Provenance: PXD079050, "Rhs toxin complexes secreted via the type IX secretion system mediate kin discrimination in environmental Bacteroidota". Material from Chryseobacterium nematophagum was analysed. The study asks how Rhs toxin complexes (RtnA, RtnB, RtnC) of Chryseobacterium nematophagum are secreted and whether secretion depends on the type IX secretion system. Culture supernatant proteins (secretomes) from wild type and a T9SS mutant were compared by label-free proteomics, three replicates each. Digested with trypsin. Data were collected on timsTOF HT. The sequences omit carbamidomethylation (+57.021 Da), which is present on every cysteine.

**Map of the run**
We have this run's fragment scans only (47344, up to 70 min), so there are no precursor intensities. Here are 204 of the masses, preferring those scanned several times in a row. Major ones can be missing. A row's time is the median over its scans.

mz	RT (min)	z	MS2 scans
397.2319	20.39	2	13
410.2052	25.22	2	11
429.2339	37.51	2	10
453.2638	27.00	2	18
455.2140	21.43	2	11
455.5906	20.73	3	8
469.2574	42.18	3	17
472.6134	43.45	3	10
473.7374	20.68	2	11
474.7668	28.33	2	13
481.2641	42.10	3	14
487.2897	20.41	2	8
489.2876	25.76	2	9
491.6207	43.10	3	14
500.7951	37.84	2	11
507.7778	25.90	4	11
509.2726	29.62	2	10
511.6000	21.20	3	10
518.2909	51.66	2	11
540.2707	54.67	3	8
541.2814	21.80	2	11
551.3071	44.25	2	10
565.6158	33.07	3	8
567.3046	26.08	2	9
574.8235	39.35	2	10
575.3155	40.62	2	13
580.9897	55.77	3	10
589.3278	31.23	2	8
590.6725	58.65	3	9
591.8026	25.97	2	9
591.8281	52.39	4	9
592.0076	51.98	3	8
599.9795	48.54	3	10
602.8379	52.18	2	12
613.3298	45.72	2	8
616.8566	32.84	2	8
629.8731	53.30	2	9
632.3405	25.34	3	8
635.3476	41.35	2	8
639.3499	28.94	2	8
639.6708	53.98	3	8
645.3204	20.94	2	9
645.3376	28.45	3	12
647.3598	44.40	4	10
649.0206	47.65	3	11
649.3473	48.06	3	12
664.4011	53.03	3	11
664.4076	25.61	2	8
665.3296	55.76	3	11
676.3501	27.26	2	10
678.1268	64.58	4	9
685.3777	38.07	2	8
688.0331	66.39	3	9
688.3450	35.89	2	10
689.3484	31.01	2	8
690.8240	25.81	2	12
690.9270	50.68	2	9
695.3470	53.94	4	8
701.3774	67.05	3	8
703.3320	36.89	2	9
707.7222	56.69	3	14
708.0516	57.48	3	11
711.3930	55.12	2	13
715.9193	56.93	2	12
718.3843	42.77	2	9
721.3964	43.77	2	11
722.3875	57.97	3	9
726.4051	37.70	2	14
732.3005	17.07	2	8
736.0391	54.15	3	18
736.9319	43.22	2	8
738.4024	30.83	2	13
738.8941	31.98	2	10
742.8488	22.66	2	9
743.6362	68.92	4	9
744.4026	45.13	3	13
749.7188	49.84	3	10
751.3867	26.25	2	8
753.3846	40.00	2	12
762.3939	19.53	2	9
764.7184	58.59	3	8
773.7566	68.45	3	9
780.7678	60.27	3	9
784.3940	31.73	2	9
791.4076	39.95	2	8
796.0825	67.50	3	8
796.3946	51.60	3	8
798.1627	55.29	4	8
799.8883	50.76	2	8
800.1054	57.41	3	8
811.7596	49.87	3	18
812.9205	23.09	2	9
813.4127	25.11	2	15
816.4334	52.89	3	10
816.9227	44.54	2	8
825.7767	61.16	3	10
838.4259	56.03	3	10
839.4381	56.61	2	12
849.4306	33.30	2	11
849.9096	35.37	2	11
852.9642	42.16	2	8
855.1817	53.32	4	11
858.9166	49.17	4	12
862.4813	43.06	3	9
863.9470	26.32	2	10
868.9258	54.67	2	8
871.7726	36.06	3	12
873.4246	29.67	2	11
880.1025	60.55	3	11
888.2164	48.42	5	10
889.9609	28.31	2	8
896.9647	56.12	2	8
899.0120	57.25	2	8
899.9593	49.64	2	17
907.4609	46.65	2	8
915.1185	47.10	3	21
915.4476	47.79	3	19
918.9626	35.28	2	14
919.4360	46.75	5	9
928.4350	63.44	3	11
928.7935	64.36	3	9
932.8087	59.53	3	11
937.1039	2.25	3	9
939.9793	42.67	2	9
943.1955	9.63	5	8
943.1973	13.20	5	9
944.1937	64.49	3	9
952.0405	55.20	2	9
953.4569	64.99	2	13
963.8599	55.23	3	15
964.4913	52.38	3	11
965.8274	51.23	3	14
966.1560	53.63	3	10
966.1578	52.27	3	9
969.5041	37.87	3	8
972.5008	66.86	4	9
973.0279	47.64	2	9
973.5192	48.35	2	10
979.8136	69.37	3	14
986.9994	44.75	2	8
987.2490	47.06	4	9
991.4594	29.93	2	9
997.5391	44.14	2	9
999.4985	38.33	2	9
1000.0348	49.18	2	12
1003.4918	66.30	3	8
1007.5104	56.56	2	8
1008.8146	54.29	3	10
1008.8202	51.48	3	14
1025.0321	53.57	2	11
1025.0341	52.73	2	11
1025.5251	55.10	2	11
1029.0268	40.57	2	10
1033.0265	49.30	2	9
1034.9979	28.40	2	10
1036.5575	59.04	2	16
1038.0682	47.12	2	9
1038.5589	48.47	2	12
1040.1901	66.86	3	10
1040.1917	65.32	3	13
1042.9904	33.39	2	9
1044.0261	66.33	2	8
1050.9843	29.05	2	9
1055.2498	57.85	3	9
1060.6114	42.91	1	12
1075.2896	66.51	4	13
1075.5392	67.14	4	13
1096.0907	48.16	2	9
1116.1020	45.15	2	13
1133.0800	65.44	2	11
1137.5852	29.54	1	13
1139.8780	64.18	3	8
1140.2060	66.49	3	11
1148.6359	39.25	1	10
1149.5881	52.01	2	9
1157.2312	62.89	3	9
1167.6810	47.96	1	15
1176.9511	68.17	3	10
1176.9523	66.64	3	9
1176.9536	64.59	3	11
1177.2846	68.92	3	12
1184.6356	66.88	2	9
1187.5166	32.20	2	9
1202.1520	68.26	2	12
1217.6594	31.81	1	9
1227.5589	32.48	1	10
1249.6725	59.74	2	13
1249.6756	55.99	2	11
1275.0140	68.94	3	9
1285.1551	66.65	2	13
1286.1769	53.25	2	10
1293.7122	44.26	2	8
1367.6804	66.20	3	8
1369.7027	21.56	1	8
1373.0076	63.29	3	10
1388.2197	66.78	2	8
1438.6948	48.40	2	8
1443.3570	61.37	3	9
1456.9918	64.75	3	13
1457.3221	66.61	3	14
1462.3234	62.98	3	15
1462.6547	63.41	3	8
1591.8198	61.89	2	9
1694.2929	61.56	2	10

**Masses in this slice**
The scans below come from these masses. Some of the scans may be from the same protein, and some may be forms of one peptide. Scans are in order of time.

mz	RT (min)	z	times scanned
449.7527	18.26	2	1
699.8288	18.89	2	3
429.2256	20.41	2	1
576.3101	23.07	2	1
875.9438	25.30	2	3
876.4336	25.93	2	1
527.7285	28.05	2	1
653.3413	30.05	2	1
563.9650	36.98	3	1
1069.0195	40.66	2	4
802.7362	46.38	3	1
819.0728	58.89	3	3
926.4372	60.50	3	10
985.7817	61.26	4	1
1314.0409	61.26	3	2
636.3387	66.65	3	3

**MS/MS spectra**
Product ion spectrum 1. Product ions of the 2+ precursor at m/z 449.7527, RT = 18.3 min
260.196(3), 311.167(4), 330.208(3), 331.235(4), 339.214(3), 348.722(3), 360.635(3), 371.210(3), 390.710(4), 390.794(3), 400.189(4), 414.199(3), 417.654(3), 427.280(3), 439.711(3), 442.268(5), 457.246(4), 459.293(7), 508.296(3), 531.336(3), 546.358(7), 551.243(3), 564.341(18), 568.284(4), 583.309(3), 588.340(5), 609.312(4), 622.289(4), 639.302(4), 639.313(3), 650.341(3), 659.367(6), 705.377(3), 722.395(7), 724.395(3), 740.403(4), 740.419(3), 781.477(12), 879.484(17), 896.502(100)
Candidate: (-17.03)-QKAEQAIK
Match probability: 0.99
Also possible: none close
Source protein: Peptide methionine sulfoxide reductase MsrA (msrA, A0A3M7LF26)
Ions assigned:
- y2, 260.196
- b3, 311.167
- y3, 331.235
- y4-17, 442.268
- y4, 459.293
- b5-17, 551.243
- b5, 568.284
- y5, 588.340
- b6-17, 622.289
- b6, 639.313
- y6, 659.367

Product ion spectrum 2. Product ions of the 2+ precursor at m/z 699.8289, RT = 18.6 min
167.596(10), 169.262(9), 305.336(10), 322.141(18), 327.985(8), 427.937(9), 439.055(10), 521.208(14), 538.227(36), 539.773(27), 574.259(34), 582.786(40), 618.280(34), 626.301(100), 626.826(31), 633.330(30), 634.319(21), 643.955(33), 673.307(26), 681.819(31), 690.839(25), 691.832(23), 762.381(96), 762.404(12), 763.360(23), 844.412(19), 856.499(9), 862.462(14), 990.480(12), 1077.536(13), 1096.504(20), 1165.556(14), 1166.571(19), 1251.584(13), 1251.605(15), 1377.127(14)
Candidate: FSSSEVQ(+0.98)NSKER
Match probability: 0.60
Also possible: FSSSEVQN(+0.98)SKER (confidence 0.30)
Too few site-determining ions to place the modification firmly.
Source protein: Insulinase family protein (D1632_15190, A0A3M7L815)
Ions assigned under the best match:
- b3, 322.141
- b5, 538.227
- y10-17(2+), 574.259
- y10(2+), 582.786
- y11(2+), 626.301
- y5, 633.330
- parent-18(2+), 690.839
- y6, 762.381
- y7-17, 844.412
- y8, 990.480
- y9, 1077.536
- y11, 1251.584

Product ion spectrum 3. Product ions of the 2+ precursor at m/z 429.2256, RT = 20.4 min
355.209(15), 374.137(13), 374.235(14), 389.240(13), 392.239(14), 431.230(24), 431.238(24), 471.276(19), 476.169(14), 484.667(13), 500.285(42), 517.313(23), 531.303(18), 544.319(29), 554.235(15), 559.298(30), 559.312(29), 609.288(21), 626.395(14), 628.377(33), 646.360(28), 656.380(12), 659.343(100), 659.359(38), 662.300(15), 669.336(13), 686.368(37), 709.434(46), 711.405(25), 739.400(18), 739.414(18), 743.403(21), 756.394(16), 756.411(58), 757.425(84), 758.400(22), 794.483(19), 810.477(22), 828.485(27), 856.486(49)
Candidate: TPDIANAR
Match probability: 0.99
Also possible: none close
Source protein: Gfo/Idh/MocA family oxidoreductase (D1631_12555, A0A3M7TK47)
Ions assigned:
- y4, 431.238
- y5, 544.319
- y6, 659.343
- y7, 756.394

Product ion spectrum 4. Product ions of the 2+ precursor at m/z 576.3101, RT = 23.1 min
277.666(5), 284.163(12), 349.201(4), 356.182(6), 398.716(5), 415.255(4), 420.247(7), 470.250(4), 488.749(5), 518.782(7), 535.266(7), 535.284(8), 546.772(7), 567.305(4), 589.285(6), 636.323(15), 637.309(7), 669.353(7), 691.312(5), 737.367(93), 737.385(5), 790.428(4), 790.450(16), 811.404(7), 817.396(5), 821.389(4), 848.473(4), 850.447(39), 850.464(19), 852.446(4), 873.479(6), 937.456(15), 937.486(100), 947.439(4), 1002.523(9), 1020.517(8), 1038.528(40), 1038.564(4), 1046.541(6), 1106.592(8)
Candidate: ITSITTDATTK
Match probability: 0.99
Also possible: none close
Source protein: Insulinase family protein (D1632_15190, A0A3M7L815)
Ions assigned:
- b3-18, 284.163
- b4, 415.255
- y4, 420.247
- y5, 535.266
- parent-18(2+), 567.305
- y6, 636.323
- y7, 737.367
- y8, 850.447
- y9, 937.486
- y10-18, 1020.517
- y10, 1038.528

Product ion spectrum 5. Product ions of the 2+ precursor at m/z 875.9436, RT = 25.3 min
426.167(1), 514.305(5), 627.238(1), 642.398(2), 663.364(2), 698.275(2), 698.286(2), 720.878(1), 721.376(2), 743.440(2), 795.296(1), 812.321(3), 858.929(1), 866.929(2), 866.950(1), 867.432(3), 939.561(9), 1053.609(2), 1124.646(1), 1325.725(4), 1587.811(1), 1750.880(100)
Candidate: YFDSNANPVTKPAAQK
Match probability: 0.99
Also possible: none close
Source protein: Insulinase family protein (D1632_15190, A0A3M7L815)
Ions assigned:
- b3, 426.167
- y5, 514.305
- b5, 627.238
- y6, 642.398
- y13(2+), 663.364
- b6, 698.275
- y14(2+), 720.878
- y7, 743.440
- b7-17, 795.296
- b7, 812.321
- parent-18(2+), 866.929
- parent-17(2+), 867.432
- y9, 939.561
- y10, 1053.609
- y11, 1124.646
- y13, 1325.725
- y15, 1587.811
- parent, 1750.880

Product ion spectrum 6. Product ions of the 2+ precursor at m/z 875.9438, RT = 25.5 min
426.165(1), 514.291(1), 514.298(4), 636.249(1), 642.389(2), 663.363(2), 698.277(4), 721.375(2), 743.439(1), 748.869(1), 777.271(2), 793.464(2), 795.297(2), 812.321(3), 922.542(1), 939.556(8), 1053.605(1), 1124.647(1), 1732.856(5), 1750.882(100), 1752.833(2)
The same precursor as scan 5 and at about the same time. Shared peaks include scan 5's b7, y5, y6, y7, y9, y10, y11 and y13(2+).
Candidate: YFDSNANPVTKPAAQK
Match probability: 0.90
Also possible: none close
Source protein: Insulinase family protein (D1632_15190, A0A3M7L815)
Ions assigned:
- b3, 426.165
- y5, 514.298
- y6, 642.389
- y13(2+), 663.363
- b6, 698.277
- y7, 743.439
- b7-17, 795.297
- b7, 812.321
- y9-17, 922.542
- y9, 939.556
- y10, 1053.605
- y11, 1124.647
- parent, 1750.882

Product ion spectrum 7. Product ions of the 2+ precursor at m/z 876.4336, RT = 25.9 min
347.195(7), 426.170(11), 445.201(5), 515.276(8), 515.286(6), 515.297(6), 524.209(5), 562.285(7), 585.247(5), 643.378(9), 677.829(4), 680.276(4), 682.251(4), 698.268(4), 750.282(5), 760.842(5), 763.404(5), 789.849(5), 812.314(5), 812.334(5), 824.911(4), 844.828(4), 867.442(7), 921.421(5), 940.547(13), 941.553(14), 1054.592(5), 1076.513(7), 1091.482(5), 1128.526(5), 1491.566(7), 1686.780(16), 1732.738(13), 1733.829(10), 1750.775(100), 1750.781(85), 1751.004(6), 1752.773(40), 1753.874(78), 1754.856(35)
Relative to scan 6, the neutral mass is about 0.98 Da heavier. Shared peaks include scan 6's b3, b6 and b7. Moved by the same mass: that scan's y5 to 515.286, y6 to 643.378, y9 to 940.547, y10 to 1054.592.
Candidate: YFDSNANPVTKPAAQ(+0.98)K
Match probability: 0.85
Also possible: none close
Source protein: Insulinase family protein (D1632_15190, A0A3M7L815)
Ions assigned:
- y3, 347.195
- b3, 426.170
- y5, 515.286
- y6, 643.378
- b6-18, 680.276
- b6, 698.268
- b7, 812.314
- parent-18(2+), 867.442
- y9, 940.547
- y9 isotope, 941.553
- y10, 1054.592
- b10-18, 1091.482

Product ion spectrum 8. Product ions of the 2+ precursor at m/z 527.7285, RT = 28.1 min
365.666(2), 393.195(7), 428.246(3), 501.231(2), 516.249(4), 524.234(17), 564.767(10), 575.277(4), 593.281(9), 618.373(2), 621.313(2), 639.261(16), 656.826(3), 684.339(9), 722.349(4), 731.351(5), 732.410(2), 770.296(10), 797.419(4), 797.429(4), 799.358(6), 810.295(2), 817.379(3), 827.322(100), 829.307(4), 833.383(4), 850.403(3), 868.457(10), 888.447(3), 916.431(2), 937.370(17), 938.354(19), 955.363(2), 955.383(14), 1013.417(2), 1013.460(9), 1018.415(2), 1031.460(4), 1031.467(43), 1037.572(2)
Candidate: VQGMDMSMR
Match probability: 0.99
Also possible: none close
Source protein: Insulinase family protein (D1632_15190, A0A3M7L815)
Ions assigned:
- y3, 393.195
- y4, 524.234
- y5, 639.261
- y6, 770.296
- y7-17, 810.295
- y7, 827.322
- y8-18, 937.370
- y8-17, 938.354
- y8, 955.383

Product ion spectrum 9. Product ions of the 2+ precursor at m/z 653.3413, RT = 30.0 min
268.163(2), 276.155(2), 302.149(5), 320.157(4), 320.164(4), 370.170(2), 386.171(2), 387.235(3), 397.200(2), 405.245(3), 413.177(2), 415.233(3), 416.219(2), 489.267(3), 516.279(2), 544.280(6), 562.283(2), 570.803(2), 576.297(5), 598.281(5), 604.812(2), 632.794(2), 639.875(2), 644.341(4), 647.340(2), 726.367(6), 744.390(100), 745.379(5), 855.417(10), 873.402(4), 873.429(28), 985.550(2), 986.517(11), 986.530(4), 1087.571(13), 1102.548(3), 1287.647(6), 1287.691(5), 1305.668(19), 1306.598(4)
Candidate: FATIEPASNVEK
Match probability: 0.99
Also possible: none close
Source protein: Insulinase family protein (D1632_15190, A0A3M7L815)
Ions assigned:
- y2, 276.155
- b3-18, 302.149
- b3, 320.164
- internal-PASN, 370.170
- b4-18, 415.233
- y4, 489.267
- y10(2+), 544.280
- b5, 562.283
- y11-18(2+), 570.803
- y5, 576.297
- internal-PASNVE, 598.281
- parent-18(2+), 644.341
- y6, 647.340
- y7-18, 726.367
- y7, 744.390
- y8-18, 855.417
- y8, 873.429
- y9, 986.517
- y10, 1087.571
- parent, 1305.668

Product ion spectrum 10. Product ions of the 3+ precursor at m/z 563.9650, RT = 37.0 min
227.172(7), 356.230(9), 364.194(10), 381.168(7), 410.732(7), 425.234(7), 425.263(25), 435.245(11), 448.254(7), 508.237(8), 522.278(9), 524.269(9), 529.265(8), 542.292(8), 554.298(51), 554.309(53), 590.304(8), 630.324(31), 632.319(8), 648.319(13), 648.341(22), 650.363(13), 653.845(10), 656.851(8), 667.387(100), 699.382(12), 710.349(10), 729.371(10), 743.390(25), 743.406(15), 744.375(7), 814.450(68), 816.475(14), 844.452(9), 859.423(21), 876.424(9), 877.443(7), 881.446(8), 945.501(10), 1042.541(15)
Candidate: EYIKNPMFIEIHR
Match probability: 0.99
Also possible: none close
Source protein: a variant or close relative of Gfo/Idh/MocA family oxidoreductase (D1631_12555, A0A3M7TK47)
Ions assigned:
- internal-IKN, 356.230
- b6-18(2+), 364.194
- y3, 425.263
- y4, 554.309
- b5-18, 630.324
- b5, 648.341
- y5-17, 650.363
- y5, 667.387
- y11(2+), 699.382
- y6, 814.450
- b7, 876.424
- y7, 945.501
- y8, 1042.541

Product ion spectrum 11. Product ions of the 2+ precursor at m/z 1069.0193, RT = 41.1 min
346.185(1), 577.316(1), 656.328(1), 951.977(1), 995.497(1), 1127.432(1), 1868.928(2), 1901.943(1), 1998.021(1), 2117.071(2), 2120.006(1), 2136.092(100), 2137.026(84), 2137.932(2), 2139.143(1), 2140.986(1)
Candidate: ILNADEIIKDQEMYDGNR
Match probability: 0.60
Also possible: none close
Source protein: Organic solvent tolerance protein OstA (D1632_06260, A0A3M7L8Z4), if the peptide is right
Ions assigned:
- y3, 346.185
- b6, 656.328
- y9, 1127.432
- parent, 2137.026

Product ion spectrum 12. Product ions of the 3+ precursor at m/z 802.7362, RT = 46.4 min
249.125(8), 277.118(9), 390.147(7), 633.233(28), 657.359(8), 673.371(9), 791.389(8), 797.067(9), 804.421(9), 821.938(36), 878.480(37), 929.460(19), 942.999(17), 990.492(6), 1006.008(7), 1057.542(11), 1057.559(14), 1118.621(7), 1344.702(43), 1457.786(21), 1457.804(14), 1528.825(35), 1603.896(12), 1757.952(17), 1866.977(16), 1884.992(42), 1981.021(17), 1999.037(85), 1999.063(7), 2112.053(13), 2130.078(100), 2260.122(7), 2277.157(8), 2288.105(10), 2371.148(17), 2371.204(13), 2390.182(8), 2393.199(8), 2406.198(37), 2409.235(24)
Candidate: EFMNELNAISTVKPEELENAK
Match probability: 0.99
Also possible: none close
Source protein: Insulinase family protein (D1632_15190, A0A3M7L815)
Ions assigned:
- a2, 249.125
- b2, 277.118
- b3-18, 390.147
- b5-18, 633.233
- parent-17(3+), 797.067
- y15(2+), 821.938
- y16(2+), 878.480
- y8, 929.460
- y17(2+), 942.999
- y9, 1057.559
- y12, 1344.702
- y13, 1457.786
- y14, 1528.825
- y17-18, 1866.977
- y17, 1884.992
- y18-18, 1981.021
- y18, 1999.037
- y19-18, 2112.053
- y19, 2130.078
- y20, 2277.157
- parent, 2406.198

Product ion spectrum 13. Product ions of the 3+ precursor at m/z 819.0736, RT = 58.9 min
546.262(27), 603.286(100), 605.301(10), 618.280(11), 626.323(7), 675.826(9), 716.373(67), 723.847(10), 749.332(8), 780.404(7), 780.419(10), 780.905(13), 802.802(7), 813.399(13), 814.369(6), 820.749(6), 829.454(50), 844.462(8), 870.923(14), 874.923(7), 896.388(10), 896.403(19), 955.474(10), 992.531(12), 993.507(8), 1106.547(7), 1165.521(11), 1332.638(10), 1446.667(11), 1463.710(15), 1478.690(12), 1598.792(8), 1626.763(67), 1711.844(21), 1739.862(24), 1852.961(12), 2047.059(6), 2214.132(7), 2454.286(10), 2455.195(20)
Candidate: MKDPNYFPATIANYILGGGGEAR
Match probability: 0.90
Also possible: none close
Source protein: Insulinase family protein (D1632_15190, A0A3M7L815)
Ions assigned:
- y6, 546.262
- y7, 603.286
- y8, 716.373
- b13-17(2+), 723.847
- b6, 749.332
- y16(2+), 780.419
- parent-17(3+), 813.399
- y9, 829.454
- b7, 896.403
- b17(2+), 955.474
- y10, 992.531
- y11, 1106.547
- b10, 1165.521
- b12-17, 1332.638
- b13-17, 1446.667
- b13, 1463.710
- b14, 1626.763
- b15, 1739.862
- b16, 1852.961

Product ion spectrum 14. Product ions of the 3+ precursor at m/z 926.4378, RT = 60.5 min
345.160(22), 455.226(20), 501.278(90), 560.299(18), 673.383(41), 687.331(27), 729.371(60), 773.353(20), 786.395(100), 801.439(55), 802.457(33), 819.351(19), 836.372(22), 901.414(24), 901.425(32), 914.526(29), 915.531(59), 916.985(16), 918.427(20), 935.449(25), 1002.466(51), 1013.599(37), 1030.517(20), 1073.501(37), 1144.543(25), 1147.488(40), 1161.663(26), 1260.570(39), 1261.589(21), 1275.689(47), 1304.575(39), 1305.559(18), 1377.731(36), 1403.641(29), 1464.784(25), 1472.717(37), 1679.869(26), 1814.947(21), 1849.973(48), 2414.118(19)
Candidate: unknown
Seems to contain ions of: NMVTGAAQMDGAILVCAATDGPMPQTR/3 at m/z 926.10, with b3 345.160, y4 501.278, y6 729.371, y7 786.395, y8 901.414, y9 1002.466, y10 1073.501, y11 1144.543, b12 1147.488, b13 1260.570, y12 1304.575, y13 1403.641, b15 1472.717

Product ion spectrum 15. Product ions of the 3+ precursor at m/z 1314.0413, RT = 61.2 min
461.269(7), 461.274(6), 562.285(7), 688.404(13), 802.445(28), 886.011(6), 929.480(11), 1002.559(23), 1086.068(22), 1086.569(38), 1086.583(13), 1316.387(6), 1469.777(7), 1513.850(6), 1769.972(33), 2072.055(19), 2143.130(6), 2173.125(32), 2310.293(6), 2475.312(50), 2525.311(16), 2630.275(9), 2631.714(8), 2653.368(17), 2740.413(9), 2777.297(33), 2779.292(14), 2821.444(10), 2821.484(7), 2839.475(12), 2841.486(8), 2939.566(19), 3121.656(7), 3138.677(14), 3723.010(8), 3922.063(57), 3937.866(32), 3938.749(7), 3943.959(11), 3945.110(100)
Candidate: FATIEPASNVEKTEINIVDVPSAVQSVVSLNNINSLK
Match probability: 0.90
Also possible: none close
Source protein: Insulinase family protein (D1632_15190, A0A3M7L815)
Ions assigned:
- y4, 461.274
- b5, 562.285
- y6, 688.404
- y7, 802.445
- b17(2+), 929.480
- y9, 1002.559
- b20(2+), 1086.068
- b20(2+) isotope, 1086.569
- b28(2+), 1469.777
- y17, 1769.972
- b19, 2072.055
- y22, 2310.293
- b24, 2525.311
- b25, 2653.368
- b26, 2740.413
- b27-18, 2821.444
- b27, 2839.475
- b30-17, 3121.656
- b30, 3138.677

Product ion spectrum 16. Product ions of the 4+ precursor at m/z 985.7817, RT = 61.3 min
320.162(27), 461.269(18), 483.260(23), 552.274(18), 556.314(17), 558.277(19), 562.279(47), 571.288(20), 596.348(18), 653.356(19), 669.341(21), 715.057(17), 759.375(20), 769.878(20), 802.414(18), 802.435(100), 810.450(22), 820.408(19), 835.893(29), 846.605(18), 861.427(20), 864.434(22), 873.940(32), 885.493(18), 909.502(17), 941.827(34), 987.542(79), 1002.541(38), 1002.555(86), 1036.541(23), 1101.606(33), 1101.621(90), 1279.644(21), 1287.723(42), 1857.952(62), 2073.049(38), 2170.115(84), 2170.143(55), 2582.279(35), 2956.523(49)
The same neutral mass as scan 15, in a different charge state and at about the same time. The peaks in common include scan 15's b5, y4, y7 and y9.
Candidate: FATIEPASNVEKTEINIVDVPSAVQSVVSLNNINSLK
Match probability: 0.90
Also possible: none close
Source protein: Insulinase family protein (D1632_15190, A0A3M7L815)
Ions assigned:
- b3, 320.162
- y4, 461.269
- b5, 562.279
- b14(2+), 759.375
- y7, 802.435
- b16-17(2+), 864.434
- y17(2+), 885.493
- y9, 1002.555
- b19(2+), 1036.541
- y10, 1101.621
- y12, 1287.723
- b17, 1857.952

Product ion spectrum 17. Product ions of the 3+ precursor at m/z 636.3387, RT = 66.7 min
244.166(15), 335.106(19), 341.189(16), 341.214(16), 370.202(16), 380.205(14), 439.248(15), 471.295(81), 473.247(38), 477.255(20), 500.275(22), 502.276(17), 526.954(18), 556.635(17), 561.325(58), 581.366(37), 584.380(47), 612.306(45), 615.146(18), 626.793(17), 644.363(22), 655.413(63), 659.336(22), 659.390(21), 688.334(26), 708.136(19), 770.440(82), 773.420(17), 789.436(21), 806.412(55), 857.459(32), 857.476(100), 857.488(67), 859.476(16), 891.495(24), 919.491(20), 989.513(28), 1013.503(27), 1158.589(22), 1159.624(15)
Candidate: YFPEVLGLMSDAIINPK
Match probability: 0.99
Also possible: none close
Source protein: Insulinase family protein (D1632_15190, A0A3M7L815)
Ions assigned:
- y2, 244.166
- y4, 471.295
- y5, 584.380
- y6, 655.413
- y7, 770.440
- b7, 806.412
- y8, 857.476
- a8, 891.495
- b8, 919.491

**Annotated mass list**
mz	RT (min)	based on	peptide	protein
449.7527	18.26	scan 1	(-17.03)-QKAEQAIK	msrA
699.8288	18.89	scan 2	FSSSEVQ(+0.98)NSKER (site uncertain)	Insulinase family protein (A0A3M7L815)
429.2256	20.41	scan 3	TPDIANAR	Gfo/Idh/MocA family oxidoreductase (A0A3M7TK47)
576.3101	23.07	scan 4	ITSITTDATTK	Insulinase family protein (A0A3M7L815)
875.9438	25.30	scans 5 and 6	YFDSNANPVTKPAAQK	Insulinase family protein (A0A3M7L815)
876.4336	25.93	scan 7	YFDSNANPVTKPAAQ(+0.98)K	Insulinase family protein (A0A3M7L815)
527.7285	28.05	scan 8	VQGMDMSMR	Insulinase family protein (A0A3M7L815)
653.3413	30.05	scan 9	FATIEPASNVEK	Insulinase family protein (A0A3M7L815)
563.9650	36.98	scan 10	EYIKNPMFIEIHR	a variant or close relative of Gfo/Idh/MocA family oxidoreductase (A0A3M7TK47)
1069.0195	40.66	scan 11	ILNADEIIKDQEMYDGNR (uncertain)	Organic solvent tolerance protein OstA (A0A3M7L8Z4), if the peptide is right
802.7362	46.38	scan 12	EFMNELNAISTVKPEELENAK	Insulinase family protein (A0A3M7L815)
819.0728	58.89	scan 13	MKDPNYFPATIANYILGGGGEAR	Insulinase family protein (A0A3M7L815)
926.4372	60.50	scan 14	unknown	-
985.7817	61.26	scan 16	FATIEPASNVEKTEINIVDVPSAVQSVVSLNNINSLK	Insulinase family protein (A0A3M7L815)
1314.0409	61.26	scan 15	FATIEPASNVEKTEINIVDVPSAVQSVVSLNNINSLK	Insulinase family protein (A0A3M7L815)
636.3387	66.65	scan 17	YFPEVLGLMSDAIINPK	Insulinase family protein (A0A3M7L815)

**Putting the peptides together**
- Scans 2, 4, 5, 6, 7, 8, 9, 12, 13, 15, 16 and 17: 9 peptides of Insulinase family protein (D1632_15190, A0A3M7L815). These scans cover residues 129-157, 249-308, 353-373, 459-474 and 501-520 of its 677 residues.
- Scans 3 and 10: 2 peptides of Gfo/Idh/MocA family oxidoreductase (D1631_12555, A0A3M7TK47) or of its close relatives.